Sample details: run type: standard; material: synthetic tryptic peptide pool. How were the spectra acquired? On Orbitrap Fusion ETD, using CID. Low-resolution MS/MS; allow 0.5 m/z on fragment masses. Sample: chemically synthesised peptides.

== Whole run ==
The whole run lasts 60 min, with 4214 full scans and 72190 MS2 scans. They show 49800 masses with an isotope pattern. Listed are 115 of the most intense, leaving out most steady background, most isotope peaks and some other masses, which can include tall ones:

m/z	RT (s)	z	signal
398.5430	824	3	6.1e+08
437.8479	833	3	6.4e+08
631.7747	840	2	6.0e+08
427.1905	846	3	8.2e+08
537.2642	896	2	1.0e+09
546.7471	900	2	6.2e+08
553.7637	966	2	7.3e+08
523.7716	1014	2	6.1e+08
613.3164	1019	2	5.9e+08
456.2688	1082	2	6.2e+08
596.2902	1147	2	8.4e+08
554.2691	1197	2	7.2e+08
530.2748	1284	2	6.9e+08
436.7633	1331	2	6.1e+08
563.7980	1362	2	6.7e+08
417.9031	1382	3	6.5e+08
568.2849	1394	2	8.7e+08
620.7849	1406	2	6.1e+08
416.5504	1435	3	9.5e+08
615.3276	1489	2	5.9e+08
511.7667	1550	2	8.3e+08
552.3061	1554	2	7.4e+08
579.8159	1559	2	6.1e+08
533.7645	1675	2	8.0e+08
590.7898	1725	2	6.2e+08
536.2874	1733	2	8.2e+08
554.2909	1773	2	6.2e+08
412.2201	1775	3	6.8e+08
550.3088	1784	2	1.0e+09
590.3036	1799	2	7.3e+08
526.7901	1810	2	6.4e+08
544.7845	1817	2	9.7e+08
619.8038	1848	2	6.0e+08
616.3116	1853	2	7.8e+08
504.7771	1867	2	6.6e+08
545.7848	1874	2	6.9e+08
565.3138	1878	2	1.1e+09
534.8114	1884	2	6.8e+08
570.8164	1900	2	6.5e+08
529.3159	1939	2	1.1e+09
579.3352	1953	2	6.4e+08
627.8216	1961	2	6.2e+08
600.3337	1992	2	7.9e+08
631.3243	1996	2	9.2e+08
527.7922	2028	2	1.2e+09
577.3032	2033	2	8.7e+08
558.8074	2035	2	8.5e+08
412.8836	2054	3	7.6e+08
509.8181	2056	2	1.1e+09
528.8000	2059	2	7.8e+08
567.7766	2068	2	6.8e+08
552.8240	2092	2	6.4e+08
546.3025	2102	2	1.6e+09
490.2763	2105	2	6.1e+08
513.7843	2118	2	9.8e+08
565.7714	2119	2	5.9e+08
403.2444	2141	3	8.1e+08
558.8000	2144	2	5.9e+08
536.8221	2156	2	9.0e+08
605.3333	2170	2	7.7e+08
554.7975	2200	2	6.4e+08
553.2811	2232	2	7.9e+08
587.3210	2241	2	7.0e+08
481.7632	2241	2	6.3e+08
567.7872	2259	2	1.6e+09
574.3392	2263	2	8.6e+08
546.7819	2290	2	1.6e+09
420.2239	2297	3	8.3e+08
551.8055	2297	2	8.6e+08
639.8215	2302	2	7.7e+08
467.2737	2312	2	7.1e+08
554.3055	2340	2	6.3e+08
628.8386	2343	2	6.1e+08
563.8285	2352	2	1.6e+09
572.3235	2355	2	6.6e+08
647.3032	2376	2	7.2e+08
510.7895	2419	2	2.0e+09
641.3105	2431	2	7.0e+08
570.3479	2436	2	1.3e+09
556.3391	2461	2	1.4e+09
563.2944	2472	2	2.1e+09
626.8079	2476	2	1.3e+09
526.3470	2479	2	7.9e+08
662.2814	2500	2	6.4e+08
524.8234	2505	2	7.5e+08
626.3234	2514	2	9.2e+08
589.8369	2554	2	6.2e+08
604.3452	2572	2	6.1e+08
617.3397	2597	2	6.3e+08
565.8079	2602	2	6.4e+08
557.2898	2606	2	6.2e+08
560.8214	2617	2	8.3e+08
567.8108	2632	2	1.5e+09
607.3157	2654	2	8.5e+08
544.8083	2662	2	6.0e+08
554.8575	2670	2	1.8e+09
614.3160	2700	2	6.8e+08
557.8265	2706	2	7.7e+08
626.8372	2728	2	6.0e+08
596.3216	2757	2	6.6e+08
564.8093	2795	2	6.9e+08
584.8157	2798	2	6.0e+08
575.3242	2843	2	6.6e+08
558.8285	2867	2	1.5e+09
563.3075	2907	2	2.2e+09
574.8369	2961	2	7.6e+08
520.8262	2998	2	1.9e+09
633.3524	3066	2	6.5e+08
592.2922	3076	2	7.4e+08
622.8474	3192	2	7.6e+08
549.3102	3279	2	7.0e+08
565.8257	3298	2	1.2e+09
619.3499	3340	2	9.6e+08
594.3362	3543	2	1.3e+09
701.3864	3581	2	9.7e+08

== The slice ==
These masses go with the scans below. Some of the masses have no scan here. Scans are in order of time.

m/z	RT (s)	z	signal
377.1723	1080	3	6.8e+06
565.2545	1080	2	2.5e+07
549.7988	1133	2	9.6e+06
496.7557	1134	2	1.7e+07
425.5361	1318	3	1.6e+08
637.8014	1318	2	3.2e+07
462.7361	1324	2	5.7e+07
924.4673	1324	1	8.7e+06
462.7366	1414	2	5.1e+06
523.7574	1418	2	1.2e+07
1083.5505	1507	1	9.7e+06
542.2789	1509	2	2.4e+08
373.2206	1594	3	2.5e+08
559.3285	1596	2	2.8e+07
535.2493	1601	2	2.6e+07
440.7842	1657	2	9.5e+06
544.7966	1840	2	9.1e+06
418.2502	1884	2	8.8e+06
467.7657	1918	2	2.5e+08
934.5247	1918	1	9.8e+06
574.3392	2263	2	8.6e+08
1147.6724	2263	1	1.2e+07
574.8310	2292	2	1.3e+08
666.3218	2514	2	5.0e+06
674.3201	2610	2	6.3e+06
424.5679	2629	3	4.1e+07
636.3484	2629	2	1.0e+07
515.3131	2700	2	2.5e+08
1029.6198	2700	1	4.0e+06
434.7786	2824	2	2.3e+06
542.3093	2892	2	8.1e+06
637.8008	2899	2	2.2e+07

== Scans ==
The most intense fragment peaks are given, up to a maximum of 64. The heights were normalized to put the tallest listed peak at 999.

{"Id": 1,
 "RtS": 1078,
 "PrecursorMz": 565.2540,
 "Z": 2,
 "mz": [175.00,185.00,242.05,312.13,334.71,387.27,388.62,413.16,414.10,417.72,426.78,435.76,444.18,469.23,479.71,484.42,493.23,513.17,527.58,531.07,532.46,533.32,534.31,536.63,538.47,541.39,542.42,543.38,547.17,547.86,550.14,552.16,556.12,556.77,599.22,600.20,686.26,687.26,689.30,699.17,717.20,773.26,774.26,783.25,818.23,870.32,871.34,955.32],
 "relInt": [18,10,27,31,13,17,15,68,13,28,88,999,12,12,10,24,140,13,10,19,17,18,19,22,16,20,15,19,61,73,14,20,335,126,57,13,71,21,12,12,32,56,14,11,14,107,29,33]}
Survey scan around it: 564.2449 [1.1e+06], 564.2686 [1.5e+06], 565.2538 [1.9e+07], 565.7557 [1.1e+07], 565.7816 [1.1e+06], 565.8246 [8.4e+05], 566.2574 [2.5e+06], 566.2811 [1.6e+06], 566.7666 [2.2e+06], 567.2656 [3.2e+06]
Interpreted peaks: 435.76 (y7(2+)); 556.12 (precursor-H2O(2+)); 493.23 (y8(2+)); 870.32 (y7); 426.78 (y7-H2O(2+)); 686.26 (y5); 413.16 (y3); 599.22 (y4); 773.26 (y6); 955.32 (b9); 717.20 (b7); 312.13 (y2); 871.34 (y7 13C); 242.05 (b3-H2O); 536.63 (y9(2+)); 687.26 (y5 13C); 774.26 (y6 13C); 414.10 (y3 13C); 600.20 (y4 13C)
Peptide candidates:
- GSDPSSWTHR 0.99

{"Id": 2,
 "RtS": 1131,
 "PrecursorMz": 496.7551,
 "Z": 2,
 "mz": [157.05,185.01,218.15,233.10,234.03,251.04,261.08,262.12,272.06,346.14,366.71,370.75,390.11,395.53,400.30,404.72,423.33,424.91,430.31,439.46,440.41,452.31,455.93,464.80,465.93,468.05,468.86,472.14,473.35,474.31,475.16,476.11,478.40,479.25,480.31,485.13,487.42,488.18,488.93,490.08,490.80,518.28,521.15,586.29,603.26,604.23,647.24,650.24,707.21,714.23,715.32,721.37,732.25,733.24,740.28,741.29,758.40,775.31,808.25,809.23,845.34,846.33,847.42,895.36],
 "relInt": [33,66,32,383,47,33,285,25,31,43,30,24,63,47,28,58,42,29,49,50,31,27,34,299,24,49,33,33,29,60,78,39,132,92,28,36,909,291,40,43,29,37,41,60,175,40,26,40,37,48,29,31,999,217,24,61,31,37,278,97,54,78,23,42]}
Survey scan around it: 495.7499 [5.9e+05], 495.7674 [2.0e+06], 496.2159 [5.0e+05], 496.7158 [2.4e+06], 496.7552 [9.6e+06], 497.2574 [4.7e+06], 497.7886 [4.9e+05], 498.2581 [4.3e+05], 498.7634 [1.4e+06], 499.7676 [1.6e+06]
Interpreted peaks: 732.25 (y6); 487.42 (precursor-H2O(2+)); 233.10 (a2); 261.08 (b2); 733.24 (y6 13C); 603.26 (y5); 475.16 (y4); 846.33 (b7); 390.11 (b3); 845.34 (y7); 714.23 (y6-H2O); 346.14 (y3); 604.23 (y5 13C); 775.31 (b6); 518.28 (b4); 218.15 (y2); 647.24 (b5); 847.42 (b7 13C)
Peptide candidates:
- FLEQEQAK 0.99

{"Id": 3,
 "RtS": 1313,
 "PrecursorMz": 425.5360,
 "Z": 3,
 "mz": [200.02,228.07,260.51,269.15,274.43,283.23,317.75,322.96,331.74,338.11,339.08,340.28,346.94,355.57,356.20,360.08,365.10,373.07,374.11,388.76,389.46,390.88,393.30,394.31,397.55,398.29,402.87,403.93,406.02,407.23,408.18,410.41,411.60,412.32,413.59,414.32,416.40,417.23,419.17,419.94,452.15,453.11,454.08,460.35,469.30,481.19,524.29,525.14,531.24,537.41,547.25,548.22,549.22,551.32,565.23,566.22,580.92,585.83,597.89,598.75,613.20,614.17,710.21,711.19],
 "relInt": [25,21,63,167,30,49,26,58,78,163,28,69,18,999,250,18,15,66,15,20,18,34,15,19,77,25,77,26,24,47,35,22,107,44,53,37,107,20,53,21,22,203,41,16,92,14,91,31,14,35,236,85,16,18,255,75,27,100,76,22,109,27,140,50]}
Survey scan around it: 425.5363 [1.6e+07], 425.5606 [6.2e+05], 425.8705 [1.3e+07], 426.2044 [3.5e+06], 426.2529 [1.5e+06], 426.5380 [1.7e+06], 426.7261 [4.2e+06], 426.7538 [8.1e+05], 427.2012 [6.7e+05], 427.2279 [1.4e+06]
Interpreted peaks: 355.57 (y5(2+)); 565.23 (b5); 547.25 (b5-H2O); 453.11 (y3); 338.11 (y2); 710.21 (y5); 613.20 (y4); 411.60 (b7(2+)); 469.30 (b8(2+)); 524.29 (y8(2+)); 548.22 (b5-H2O 13C); 566.22 (b5 13C); 711.19 (y5 13C); 454.08 (y3 13C); 614.17 (y4 13C); 200.02 (a2); 452.15 (b4); 228.07 (b2)
Peptide candidates:
- NIHSLPC(cam)DYR 0.99

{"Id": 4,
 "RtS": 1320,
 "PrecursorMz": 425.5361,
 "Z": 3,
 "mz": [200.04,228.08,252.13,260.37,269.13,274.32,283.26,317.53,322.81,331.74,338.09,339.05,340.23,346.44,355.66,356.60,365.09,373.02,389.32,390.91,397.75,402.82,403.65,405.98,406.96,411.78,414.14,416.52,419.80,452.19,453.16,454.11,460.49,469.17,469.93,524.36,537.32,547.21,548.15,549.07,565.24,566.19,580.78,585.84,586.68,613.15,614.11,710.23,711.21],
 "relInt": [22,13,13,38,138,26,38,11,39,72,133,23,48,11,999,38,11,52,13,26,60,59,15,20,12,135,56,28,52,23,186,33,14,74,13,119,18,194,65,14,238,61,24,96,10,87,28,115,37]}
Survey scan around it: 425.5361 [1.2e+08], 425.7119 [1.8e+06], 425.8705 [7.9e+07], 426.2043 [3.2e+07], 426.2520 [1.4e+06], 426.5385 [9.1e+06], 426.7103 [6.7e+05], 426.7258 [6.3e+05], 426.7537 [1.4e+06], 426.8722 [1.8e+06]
The same precursor as scan 3 and at about the same time. Shared peaks include scan 3's b7(2+), b8(2+), y2, y3, y4, y5, y5(2+) and y8(2+).
Interpreted peaks: 355.66 (y5(2+)); 565.24 (b5); 547.21 (b5-H2O); 453.16 (y3); 411.78 (b7(2+)); 338.09 (y2); 524.36 (y8(2+)); 710.23 (y5); 613.15 (y4); 469.17 (b8(2+)); 331.74 (b6(2+)); 548.15 (b5-H2O 13C); 566.19 (b5 13C); 283.26 (b5(2+)); 711.21 (y5 13C); 454.11 (y3 13C); 614.11 (y4 13C); 580.78 (y9(2+)); 452.19 (b4); 200.04 (a2)
Peptide candidates:
- NIHSLPC(cam)DYR 0.99

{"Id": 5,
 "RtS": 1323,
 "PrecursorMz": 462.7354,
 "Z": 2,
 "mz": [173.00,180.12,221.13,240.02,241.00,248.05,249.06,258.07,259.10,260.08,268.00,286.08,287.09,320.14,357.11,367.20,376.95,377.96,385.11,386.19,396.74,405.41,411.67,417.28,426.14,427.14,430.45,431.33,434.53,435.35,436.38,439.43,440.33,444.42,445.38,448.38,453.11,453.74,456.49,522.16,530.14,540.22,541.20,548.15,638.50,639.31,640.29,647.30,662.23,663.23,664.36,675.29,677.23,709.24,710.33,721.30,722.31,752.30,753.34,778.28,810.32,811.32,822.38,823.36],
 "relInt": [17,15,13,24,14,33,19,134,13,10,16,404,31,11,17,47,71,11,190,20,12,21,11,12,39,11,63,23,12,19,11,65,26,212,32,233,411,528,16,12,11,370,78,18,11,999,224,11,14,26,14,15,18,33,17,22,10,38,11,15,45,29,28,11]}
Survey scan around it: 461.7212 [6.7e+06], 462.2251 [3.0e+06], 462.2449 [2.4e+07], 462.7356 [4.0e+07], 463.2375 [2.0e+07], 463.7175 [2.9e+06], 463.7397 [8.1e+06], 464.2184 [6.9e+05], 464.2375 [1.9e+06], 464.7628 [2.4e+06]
Interpreted peaks: 639.31 (y5); 453.74 (precursor-H2O(2+)); 286.08 (b3); 540.22 (y4); 640.29 (y5 13C); 385.11 (b4); 258.07 (a3); 541.20 (y4 13C); 367.20 (b4-H2O); 752.30 (y6); 248.05 (y2); 386.19 (b4 13C); 753.34 (y6 13C)
Peptide candidates:
- DGIVYETK 0.99

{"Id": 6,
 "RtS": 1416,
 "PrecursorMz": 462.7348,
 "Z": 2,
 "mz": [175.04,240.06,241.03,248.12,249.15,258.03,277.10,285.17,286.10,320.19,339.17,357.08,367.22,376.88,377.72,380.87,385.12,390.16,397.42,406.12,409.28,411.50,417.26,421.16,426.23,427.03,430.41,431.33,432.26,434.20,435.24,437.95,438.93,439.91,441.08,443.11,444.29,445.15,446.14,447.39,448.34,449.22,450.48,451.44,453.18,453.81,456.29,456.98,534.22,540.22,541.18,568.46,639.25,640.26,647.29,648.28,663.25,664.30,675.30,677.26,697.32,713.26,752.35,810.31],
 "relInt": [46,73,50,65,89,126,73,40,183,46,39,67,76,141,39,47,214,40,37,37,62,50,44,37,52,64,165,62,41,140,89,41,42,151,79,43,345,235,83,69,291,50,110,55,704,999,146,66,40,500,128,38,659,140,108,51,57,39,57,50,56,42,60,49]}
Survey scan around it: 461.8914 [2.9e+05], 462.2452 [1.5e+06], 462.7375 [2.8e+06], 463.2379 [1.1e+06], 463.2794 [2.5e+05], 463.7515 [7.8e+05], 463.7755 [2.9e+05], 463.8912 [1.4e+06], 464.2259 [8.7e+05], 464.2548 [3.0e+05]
Same precursor as scan 5, but 2 min later. Recurring here: that scan's b3, b4, y2, y4, y5 and y6.
Interpreted peaks: 453.81 (precursor-H2O(2+)); 639.25 (y5); 540.22 (y4); 385.12 (b4); 286.10 (b3); 376.88 (y6(2+)); 640.26 (y5 13C); 541.18 (y4 13C); 258.03 (a3); 367.22 (b4-H2O); 248.12 (y2); 752.35 (y6); 677.26 (b6)
Peptide candidates:
- DGIVYETK 0.90

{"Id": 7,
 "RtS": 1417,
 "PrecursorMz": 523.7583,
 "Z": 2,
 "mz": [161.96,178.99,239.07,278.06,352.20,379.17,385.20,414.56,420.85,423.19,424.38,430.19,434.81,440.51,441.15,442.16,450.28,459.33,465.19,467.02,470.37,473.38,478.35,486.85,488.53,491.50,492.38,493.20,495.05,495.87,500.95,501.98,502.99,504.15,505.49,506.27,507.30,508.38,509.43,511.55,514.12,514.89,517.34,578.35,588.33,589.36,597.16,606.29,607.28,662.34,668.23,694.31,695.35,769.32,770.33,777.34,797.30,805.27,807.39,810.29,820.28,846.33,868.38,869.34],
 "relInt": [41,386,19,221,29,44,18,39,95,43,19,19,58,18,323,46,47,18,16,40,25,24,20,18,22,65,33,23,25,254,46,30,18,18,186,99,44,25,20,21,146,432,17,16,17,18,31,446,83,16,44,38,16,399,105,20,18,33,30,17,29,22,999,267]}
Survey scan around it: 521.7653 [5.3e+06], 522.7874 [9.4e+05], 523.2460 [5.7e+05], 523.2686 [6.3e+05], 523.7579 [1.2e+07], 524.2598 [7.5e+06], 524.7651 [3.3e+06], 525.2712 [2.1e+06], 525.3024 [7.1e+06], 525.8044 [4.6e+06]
Interpreted peaks: 868.38 (b8); 606.29 (b6); 514.89 (precursor-H2O(2+)); 769.32 (b7); 178.99 (y1); 441.15 (y3); 869.34 (b8 13C); 278.06 (y2); 770.33 (b7 13C); 607.28 (b6 13C); 450.28 (b4); 442.16 (y3 13C); 379.17 (b3); 668.23 (y6); 423.19 (y3-H2O); 161.96 (y1-NH3); 805.27 (y7); 597.16 (y5)
Peptide candidates:
- LQHAGVYVC(cam) 0.99

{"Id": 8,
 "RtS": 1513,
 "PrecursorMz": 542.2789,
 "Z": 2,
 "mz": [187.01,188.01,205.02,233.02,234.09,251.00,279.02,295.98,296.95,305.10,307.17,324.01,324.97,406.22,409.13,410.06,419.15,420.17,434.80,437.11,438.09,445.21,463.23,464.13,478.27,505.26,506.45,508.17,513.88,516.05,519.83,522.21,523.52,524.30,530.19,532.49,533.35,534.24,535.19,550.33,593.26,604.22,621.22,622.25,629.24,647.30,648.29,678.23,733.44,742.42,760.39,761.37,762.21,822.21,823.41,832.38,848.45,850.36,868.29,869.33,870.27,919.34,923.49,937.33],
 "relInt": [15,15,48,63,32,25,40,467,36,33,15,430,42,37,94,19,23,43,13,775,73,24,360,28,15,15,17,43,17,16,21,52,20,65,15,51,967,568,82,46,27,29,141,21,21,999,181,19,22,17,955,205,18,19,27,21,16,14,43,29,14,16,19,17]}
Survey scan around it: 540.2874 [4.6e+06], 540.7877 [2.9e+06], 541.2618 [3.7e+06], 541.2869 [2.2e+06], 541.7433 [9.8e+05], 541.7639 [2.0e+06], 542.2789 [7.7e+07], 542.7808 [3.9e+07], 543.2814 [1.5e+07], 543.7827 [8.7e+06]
Interpreted peaks: 647.30 (y7); 533.35 (precursor-H2O(2+)); 760.39 (y8); 437.11 (b3); 534.24 (y6); 295.98 (a2); 324.01 (b2); 463.23 (y5); 761.37 (y8 13C); 648.29 (y7 13C); 621.22 (b5); 409.13 (a3); 535.19 (y6 13C); 438.09 (b3 13C); 522.21 (a4); 550.33 (b4); 406.22 (y4); 305.10 (y3); 234.09 (y2); 464.13 (y5 13C); 593.26 (a5); 445.21 (y5-H2O); 419.15 (b3-H2O); 622.25 (b5 13C); 832.38 (b8-H2O); 629.24 (y7-H2O); 678.23 (b6); 850.36 (b8)
Peptide candidates:
- C(cam)YIIAGTASK 0.99

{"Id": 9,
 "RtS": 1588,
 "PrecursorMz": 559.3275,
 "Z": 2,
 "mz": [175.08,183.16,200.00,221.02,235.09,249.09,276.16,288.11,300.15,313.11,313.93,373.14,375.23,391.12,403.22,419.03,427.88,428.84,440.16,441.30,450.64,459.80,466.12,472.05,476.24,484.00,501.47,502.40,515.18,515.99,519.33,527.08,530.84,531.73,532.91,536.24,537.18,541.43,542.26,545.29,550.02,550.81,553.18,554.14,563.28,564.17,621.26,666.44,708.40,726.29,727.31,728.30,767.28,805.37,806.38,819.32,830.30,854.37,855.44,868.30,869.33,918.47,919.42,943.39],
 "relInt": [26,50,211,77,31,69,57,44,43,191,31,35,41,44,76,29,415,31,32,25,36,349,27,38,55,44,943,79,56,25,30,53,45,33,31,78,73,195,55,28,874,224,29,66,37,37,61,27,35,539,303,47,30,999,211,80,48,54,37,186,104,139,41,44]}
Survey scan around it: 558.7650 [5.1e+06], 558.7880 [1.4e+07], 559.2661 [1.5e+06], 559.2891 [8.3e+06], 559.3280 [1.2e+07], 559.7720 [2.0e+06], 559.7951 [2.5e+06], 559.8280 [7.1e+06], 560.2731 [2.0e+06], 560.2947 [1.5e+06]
Interpreted peaks: 805.37 (y7); 550.02 (precursor-H2O(2+)); 459.80 (y8(2+)); 806.38 (y7 13C); 200.00 (b2); 313.11 (b3); 918.47 (y8); 621.26 (y5); 830.30 (b8); 943.39 (b9); 288.11 (y2); 919.42 (y8 13C); 708.40 (y6); 175.08 (y1)
Peptide candidates:
- AQLPSPHVLR 0.98

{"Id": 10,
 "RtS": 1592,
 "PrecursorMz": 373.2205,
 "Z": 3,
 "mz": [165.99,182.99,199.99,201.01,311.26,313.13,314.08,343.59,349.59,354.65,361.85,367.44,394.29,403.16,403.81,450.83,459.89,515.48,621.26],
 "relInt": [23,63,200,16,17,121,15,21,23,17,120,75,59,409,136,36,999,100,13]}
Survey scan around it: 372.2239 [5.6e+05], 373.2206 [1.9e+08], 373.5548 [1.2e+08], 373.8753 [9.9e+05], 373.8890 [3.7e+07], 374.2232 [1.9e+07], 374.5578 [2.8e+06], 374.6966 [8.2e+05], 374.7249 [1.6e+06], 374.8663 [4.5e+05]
The same neutral mass as scan 9, in a different charge state and at about the same time. The peaks in common include scan 9's b2, b3, y5 and y8(2+).
Interpreted peaks: 459.89 (y8(2+)); 403.16 (y7(2+)); 199.99 (b2); 313.13 (b3); 367.44 (precursor-H2O(3+)); 182.99 (b2-NH3); 394.29 (y7-H2O(2+)); 450.83 (y8-H2O(2+)); 349.59 (y9(3+)); 621.26 (y5)
Peptide candidates:
- AQLPSPHVLR 0.90

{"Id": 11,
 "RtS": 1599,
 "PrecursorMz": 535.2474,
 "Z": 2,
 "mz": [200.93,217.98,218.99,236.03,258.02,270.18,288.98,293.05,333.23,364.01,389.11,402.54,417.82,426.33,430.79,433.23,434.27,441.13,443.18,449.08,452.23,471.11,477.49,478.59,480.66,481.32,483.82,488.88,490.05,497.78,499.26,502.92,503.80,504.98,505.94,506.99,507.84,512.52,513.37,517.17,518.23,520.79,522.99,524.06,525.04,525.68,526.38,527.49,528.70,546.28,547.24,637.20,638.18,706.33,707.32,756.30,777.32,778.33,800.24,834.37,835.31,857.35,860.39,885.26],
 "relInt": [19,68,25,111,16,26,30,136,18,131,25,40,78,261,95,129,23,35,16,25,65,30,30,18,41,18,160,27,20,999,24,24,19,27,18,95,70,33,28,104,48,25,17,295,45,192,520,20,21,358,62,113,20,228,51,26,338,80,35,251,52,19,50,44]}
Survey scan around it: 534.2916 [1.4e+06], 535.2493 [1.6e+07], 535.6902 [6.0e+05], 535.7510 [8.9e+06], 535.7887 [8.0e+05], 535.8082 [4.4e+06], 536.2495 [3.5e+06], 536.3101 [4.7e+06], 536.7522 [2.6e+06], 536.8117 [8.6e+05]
Interpreted peaks: 497.78 (b8(2+)); 526.38 (precursor-H2O(2+)); 546.28 (b4); 777.32 (b6); 524.06 (y5); 834.37 (b7); 706.33 (b5); 293.05 (y3); 364.01 (y4); 433.23 (b3); 637.20 (y6); 236.03 (y2); 778.33 (b6 13C); 217.98 (y2-H2O); 547.24 (b4 13C); 835.31 (b7 13C); 707.32 (b5 13C); 525.04 (y5 13C); 800.24 (y7); 270.18 (b2); 434.27 (b3 13C); 638.18 (y6 13C)
Peptide candidates:
- RLYIC(cam)AGC(cam)G 0.99

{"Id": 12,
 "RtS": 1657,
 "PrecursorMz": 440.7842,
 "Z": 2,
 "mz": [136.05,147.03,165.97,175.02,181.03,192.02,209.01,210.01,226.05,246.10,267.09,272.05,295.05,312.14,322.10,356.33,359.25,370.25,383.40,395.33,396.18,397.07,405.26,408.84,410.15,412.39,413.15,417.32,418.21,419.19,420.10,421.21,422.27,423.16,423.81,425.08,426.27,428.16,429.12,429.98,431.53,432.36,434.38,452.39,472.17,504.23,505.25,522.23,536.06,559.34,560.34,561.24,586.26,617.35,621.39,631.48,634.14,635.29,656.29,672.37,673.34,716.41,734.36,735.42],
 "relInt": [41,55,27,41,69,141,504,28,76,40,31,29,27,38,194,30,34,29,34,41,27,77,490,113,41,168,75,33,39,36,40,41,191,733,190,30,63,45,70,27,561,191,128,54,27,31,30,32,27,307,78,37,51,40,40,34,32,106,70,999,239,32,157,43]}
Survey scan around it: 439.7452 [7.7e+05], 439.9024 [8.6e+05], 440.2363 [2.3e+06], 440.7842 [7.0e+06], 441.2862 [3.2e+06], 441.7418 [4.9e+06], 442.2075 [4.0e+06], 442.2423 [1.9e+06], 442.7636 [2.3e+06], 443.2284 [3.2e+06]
Interpreted peaks: 672.37 (y6); 431.53 (precursor-H2O(2+)); 209.01 (b2); 405.26 (y7(2+)); 559.34 (y5); 673.34 (y6 13C); 322.10 (b3); 734.36 (b7); 192.02 (b2-NH3); 635.29 (b6); 560.34 (y5 13C); 181.03 (a2); 147.03 (y1); 735.42 (b7 13C); 246.10 (y2); 617.35 (b6-H2O); 359.25 (y3); 716.41 (b7-H2O); 522.23 (b5); 504.23 (b5-H2O)
Peptide candidates:
- AHLSILVK 0.99

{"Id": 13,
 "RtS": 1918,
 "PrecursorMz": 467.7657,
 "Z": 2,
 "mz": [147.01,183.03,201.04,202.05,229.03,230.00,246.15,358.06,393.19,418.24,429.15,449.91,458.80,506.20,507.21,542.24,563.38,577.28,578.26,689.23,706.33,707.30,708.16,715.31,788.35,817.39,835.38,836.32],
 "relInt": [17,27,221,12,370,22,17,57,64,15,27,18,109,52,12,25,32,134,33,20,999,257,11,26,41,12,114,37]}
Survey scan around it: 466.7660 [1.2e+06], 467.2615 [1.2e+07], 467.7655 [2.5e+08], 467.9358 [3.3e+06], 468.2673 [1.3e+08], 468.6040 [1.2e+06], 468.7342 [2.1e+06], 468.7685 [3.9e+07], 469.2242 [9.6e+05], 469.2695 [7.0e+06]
Interpreted peaks: 706.33 (y6); 229.03 (b2); 707.30 (y6 13C); 201.04 (a2); 577.28 (y5); 835.38 (y7); 458.80 (precursor-H2O(2+)); 393.19 (y3); 358.06 (b3); 506.20 (y4); 788.35 (b7); 836.32 (y7 13C); 578.26 (y5 13C); 429.15 (b4); 542.24 (b5); 147.01 (y1); 246.15 (y2); 817.39 (y7-H2O); 507.21 (y4 13C)
Peptide candidates:
- VEEALFVK 0.99

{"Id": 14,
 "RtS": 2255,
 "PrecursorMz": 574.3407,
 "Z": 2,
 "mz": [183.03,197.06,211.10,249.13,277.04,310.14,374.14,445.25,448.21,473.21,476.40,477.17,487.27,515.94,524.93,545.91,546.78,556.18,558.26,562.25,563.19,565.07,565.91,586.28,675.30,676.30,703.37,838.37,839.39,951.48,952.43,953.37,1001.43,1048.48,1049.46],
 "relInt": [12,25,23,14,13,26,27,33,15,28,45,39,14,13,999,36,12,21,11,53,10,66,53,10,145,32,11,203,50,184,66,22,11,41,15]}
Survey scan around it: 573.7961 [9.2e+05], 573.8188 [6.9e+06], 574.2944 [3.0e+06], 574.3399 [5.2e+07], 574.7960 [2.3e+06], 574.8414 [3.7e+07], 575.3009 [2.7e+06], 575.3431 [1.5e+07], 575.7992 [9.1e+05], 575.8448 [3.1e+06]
Interpreted peaks: 524.93 (y9(2+)); 838.37 (y7); 951.48 (y8); 675.30 (y6); 952.43 (y8 13C); 562.25 (y5); 839.39 (y7 13C); 476.40 (y8(2+)); 1048.48 (y9); 445.25 (a4); 676.30 (y6 13C); 473.21 (b4); 310.14 (b3); 197.06 (b2); 448.21 (y4); 1049.46 (y9 13C); 563.19 (y5 13C); 586.28 (b5)
Peptide candidates:
- VPLYLNTSLK 0.99

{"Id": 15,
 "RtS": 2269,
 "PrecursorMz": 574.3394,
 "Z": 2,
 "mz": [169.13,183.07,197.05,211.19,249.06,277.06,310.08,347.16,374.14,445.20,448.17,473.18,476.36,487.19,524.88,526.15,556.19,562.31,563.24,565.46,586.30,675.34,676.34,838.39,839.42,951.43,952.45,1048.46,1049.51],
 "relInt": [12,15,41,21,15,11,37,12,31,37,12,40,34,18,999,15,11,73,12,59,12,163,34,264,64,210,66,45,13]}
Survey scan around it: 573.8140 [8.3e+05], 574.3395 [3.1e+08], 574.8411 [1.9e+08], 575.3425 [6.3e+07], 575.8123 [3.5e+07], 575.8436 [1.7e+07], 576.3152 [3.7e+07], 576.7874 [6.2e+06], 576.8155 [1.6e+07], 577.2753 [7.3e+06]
Same precursor as scan 14 and at about the same time. Recurring here: scan 14's y4, y5, y6, y7, y8, y8(2+), y9 and y9(2+).
Interpreted peaks: 524.88 (y9(2+)); 838.39 (y7); 951.43 (y8); 675.34 (y6); 562.31 (y5); 952.45 (y8 13C); 839.42 (y7 13C); 565.46 (precursor-H2O(2+)); 1048.46 (y9); 197.05 (b2); 473.18 (b4); 310.08 (b3); 445.20 (a4); 476.36 (y8(2+)); 676.34 (y6 13C); 1049.51 (y9 13C); 347.16 (y3); 586.30 (b5); 448.17 (y4); 563.24 (y5 13C)
Peptide candidates:
- VPLYLNTSLK 0.99

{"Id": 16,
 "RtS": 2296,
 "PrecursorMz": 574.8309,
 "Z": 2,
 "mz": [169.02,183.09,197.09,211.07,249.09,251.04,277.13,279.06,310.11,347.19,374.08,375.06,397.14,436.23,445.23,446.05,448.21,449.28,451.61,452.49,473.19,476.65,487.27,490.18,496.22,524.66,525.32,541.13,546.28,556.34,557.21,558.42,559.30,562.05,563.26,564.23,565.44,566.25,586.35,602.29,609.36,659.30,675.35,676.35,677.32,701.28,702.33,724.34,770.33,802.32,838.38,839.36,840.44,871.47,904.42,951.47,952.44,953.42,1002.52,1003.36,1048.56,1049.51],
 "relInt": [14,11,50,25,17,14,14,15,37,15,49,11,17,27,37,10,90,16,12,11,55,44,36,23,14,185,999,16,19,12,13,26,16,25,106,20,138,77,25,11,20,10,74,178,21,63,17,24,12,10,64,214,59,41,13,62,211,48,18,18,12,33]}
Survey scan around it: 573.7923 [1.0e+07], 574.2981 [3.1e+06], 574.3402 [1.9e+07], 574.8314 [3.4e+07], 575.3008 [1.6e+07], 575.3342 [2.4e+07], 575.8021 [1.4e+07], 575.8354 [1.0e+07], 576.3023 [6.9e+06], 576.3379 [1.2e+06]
Against scan 14, this peptide measures about 0.98 Da heavier. Shared peaks include scan 14's b2, b3, b4, b5, y4, y8(2+) and y9(2+).
Interpreted peaks: 525.32 (y9(2+)); 839.36 (y7); 952.44 (y8); 676.35 (y6); 565.44 (precursor-H2O(2+)); 563.26 (y5); 448.21 (y4); 701.28 (b6); 840.44 (y7 13C); 473.19 (b4); 197.09 (b2); 953.42 (y8 13C); 476.65 (y8(2+)); 871.47 (b8-H2O); 445.23 (a4); 310.11 (b3); 1049.51 (y9); 586.35 (b5); 677.32 (y6 13C); 564.23 (y5 13C); 702.33 (b6 13C); 449.28 (y4 13C)
Peptide candidates:
- VPLYLN(deam)TSLK 0.99

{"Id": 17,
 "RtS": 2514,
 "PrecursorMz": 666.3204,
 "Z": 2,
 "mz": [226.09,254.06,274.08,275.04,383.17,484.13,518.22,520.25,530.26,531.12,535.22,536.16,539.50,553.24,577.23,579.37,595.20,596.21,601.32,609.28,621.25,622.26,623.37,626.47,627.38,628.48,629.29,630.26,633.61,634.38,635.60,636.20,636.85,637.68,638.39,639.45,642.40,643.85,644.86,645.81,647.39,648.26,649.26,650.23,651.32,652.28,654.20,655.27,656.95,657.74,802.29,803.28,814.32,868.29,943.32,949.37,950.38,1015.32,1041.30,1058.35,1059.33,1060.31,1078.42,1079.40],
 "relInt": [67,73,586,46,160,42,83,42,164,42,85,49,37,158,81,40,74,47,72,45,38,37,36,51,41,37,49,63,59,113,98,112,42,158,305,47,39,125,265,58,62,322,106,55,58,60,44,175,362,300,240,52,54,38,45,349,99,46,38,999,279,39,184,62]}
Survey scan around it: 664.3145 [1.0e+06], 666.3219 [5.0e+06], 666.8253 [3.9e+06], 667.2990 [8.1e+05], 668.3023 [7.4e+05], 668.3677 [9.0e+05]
Interpreted peaks: 1058.35 (b8); 274.08 (y2); 656.95 (precursor-H2O(2+)); 949.37 (y7); 1059.33 (b8 13C); 802.29 (y6); 1078.42 (y8); 655.27 (y5); 530.26 (b4); 383.17 (b3); 950.38 (y7 13C); 518.22 (y4); 254.06 (b2); 226.09 (a2); 1079.40 (y8 13C); 814.32 (b6); 803.28 (y6 13C); 943.32 (b7); 531.12 (b4 13C); 1041.30 (b8-NH3)
Peptide candidates:
- (+26)-NLEFFHEDVR 0.85

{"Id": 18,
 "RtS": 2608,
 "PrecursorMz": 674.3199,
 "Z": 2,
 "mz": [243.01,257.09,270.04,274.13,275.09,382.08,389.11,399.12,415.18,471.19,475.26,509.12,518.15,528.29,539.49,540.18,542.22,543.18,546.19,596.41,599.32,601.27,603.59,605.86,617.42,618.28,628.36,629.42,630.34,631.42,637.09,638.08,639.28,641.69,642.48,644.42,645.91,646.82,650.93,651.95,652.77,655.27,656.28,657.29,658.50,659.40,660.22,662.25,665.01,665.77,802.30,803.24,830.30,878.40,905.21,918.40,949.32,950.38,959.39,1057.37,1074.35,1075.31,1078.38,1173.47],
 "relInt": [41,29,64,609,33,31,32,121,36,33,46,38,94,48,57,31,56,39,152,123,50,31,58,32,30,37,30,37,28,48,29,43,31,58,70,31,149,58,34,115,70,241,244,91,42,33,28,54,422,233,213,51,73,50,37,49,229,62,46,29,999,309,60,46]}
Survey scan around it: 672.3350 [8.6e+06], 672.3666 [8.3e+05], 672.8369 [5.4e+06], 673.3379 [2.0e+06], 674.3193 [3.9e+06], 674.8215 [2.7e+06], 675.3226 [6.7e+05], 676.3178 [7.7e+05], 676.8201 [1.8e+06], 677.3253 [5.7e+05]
Against scan 17, this peptide measures about 16.00 Da heavier. Shared peaks include that scan's y2, y4, y5, y6, y7 and y8. Shifted by that mass: scan 17's b2 to 270.04, b3 to 399.12, b4 to 546.19, b6 to 830.30, b7 to 959.39.
Interpreted peaks: 1074.35 (b8); 274.13 (y2); 665.01 (precursor-H2O(2+)); 1075.31 (b8 13C); 655.27 (y5); 949.32 (y7); 802.30 (y6); 546.19 (b4); 596.41 (y9(2+)); 399.12 (b3); 518.15 (y4); 830.30 (b6); 270.04 (b2); 950.38 (y7 13C); 1078.38 (y8); 803.24 (y6 13C); 528.29 (b4-H2O); 959.39 (b7); 475.26 (y7(2+)); 389.11 (y3); 382.08 (b3-NH3); 1057.37 (b8-NH3); 257.09 (y2-NH3)
Peptide candidates:
- (ac)-NLEFFHEDVR 0.85

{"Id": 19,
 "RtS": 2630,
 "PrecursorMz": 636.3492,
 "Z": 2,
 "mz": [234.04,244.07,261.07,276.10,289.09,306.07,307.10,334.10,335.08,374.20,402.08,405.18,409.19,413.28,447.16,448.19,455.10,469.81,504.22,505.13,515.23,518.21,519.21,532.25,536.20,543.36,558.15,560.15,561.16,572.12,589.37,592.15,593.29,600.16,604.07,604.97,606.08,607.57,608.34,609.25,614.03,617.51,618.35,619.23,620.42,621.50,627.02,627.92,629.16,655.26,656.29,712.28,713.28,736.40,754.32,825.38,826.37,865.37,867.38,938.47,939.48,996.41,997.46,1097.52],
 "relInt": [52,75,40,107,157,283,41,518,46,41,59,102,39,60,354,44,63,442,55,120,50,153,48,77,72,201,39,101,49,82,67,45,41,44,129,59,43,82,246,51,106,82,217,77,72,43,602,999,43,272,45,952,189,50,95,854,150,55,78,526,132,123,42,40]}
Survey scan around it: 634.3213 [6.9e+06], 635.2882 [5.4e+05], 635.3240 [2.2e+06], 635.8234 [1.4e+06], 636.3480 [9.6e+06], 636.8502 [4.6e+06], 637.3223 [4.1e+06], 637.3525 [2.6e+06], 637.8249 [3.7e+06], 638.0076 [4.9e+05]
Interpreted peaks: 712.28 (y6); 825.38 (y7); 627.02 (precursor-H2O(2+)); 938.47 (y8); 334.10 (b2); 469.81 (y8(2+)); 447.16 (b3); 306.07 (a2); 655.26 (y5); 543.36 (y9(2+)); 713.28 (y6 13C); 518.21 (y4); 826.37 (y7 13C); 939.48 (y8 13C); 996.41 (b8); 276.10 (y2); 405.18 (y3); 560.15 (b4); 754.32 (b6); 867.38 (b7); 532.25 (a4); 589.37 (a5); 413.28 (y7(2+)); 736.40 (b6-H2O); 561.16 (b4 13C); 519.21 (y4 13C); 656.29 (y5 13C); 448.19 (b3 13C); 997.46 (b8 13C); 1097.52 (b9)
Peptide candidates:
- WFILGHLETR 0.99

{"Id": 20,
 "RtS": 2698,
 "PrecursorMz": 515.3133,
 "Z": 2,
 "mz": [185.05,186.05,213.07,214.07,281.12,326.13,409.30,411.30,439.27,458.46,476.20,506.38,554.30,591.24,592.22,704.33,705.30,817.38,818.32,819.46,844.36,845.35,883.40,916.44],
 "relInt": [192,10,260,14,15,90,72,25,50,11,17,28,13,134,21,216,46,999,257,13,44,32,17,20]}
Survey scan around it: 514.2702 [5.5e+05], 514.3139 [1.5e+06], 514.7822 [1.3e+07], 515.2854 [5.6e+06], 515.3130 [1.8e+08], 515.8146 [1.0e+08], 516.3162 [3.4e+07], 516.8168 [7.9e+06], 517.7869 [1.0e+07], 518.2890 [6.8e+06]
Interpreted peaks: 817.38 (y7); 213.07 (b2); 818.32 (y7 13C); 704.33 (y6); 185.05 (a2); 591.24 (y5); 326.13 (b3); 409.30 (y7(2+)); 439.27 (b4); 705.30 (y6 13C); 506.38 (precursor-H2O(2+)); 411.30 (a4); 592.22 (y5 13C); 883.40 (b8); 554.30 (b5)
Peptide candidates:
- LVLLDDLTK 0.99

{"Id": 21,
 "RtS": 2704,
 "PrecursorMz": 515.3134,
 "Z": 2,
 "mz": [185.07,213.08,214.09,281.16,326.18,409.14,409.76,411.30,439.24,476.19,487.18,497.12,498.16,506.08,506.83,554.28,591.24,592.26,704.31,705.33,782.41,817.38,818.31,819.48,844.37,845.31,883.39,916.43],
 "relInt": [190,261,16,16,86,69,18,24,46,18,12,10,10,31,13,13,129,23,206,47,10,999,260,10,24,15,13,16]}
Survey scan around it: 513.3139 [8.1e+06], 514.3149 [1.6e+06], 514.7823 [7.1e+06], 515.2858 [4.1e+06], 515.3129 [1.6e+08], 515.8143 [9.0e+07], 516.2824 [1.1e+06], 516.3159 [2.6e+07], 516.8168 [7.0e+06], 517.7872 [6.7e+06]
The same precursor as scan 20 and at about the same time. Recurring here: that scan's b3, b4, b5, b8, y5, y6, y7 and y7(2+).
Interpreted peaks: 817.38 (y7); 213.08 (b2); 818.31 (y7 13C); 704.31 (y6); 185.07 (a2); 591.24 (y5); 326.18 (b3); 409.14 (y7(2+)); 705.33 (y6 13C); 439.24 (b4); 411.30 (a4); 592.26 (y5 13C); 883.39 (b8); 554.28 (b5); 782.41 (b7)
Peptide candidates:
- LVLLDDLTK 0.99

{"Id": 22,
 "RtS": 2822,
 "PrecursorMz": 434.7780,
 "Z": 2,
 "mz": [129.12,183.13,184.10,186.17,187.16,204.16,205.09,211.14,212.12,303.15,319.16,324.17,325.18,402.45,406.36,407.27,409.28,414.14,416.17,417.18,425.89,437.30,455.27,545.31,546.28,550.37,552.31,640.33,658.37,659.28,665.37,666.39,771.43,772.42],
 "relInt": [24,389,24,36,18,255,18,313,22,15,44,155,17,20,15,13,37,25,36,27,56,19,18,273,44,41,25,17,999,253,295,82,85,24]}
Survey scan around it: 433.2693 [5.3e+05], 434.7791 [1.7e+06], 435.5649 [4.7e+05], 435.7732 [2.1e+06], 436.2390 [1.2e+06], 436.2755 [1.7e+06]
Interpreted peaks: 658.37 (y6); 183.13 (a2); 211.14 (b2); 665.37 (b6); 545.31 (y5); 204.16 (y2); 659.28 (y6 13C); 324.17 (b3); 771.43 (y7); 666.39 (b6 13C); 425.89 (precursor-H2O(2+)); 546.28 (y5 13C); 319.16 (y3); 550.37 (b5); 409.28 (a4); 186.17 (y2-H2O); 414.14 (y4-H2O); 772.42 (y7 13C); 129.12 (y1-H2O); 437.30 (b4); 640.33 (y6-H2O)
Peptide candidates:
- PIILIDGK 0.98

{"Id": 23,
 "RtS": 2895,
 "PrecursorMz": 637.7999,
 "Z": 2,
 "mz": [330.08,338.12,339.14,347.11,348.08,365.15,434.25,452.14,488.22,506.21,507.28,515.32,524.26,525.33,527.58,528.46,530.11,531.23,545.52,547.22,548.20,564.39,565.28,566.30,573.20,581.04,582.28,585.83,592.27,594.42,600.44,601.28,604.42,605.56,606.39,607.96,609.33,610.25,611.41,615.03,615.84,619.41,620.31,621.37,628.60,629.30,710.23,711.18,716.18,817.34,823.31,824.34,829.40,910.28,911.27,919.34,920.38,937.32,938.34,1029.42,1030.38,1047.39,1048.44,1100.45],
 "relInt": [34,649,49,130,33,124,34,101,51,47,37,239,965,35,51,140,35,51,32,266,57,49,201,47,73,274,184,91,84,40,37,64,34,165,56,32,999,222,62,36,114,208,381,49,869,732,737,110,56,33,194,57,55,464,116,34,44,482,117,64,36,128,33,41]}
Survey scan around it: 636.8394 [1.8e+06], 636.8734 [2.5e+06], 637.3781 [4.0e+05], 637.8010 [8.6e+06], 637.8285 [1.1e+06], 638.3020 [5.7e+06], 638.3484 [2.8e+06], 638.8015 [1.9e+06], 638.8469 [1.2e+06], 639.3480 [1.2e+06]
Same neutral mass as scan 3, at another charge, but 26 min later. The peaks in common include scan 3's b4, b5, y2, y5 and y8(2+).
Interpreted peaks: 524.26 (y8(2+)); 628.60 (precursor-H2O(2+)); 710.23 (y5); 338.12 (y2); 937.32 (b8); 910.28 (y7); 581.04 (y9(2+)); 547.22 (b5-H2O); 515.32 (y8-H2O(2+)); 565.28 (b5); 823.31 (y6); 347.11 (b3-H2O); 1047.39 (y8); 365.15 (b3); 938.34 (b8 13C); 911.27 (y7 13C); 711.18 (y5 13C); 452.14 (b4); 1029.42 (y8-H2O); 824.34 (y6 13C); 566.30 (b5 13C); 920.38 (b8-NH3); 1100.45 (b9); 919.34 (b8-H2O); 434.25 (b4-H2O); 1048.44 (y8 13C)
Peptide candidates:
- NIHSLPC(cam)DYR 0.99

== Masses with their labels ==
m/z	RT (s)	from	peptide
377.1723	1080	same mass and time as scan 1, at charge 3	GSDPSSWTHR
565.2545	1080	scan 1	GSDPSSWTHR
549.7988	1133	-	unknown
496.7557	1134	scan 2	FLEQEQAK
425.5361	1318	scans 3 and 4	NIHSLPC(cam)DYR
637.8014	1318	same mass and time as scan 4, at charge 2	NIHSLPC(cam)DYR
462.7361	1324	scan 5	DGIVYETK
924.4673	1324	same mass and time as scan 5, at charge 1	DGIVYETK
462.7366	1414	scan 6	DGIVYETK
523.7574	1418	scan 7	LQHAGVYVC(cam)
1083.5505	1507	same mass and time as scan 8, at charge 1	C(cam)YIIAGTASK
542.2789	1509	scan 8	C(cam)YIIAGTASK
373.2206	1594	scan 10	AQLPSPHVLR
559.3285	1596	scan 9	AQLPSPHVLR
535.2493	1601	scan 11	RLYIC(cam)AGC(cam)G
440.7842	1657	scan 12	AHLSILVK
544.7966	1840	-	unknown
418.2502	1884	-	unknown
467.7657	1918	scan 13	VEEALFVK
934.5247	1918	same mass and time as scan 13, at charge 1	VEEALFVK
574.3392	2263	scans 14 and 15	VPLYLNTSLK
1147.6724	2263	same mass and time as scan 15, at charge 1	VPLYLNTSLK
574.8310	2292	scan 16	VPLYLN(deam)TSLK
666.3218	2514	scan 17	(+26)-NLEFFHEDVR
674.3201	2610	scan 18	(ac)-NLEFFHEDVR
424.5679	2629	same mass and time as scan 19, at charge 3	WFILGHLETR
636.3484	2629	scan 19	WFILGHLETR
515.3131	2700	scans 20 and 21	LVLLDDLTK
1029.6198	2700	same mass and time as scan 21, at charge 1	LVLLDDLTK
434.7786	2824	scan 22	PIILIDGK
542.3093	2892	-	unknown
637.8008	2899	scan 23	NIHSLPC(cam)DYR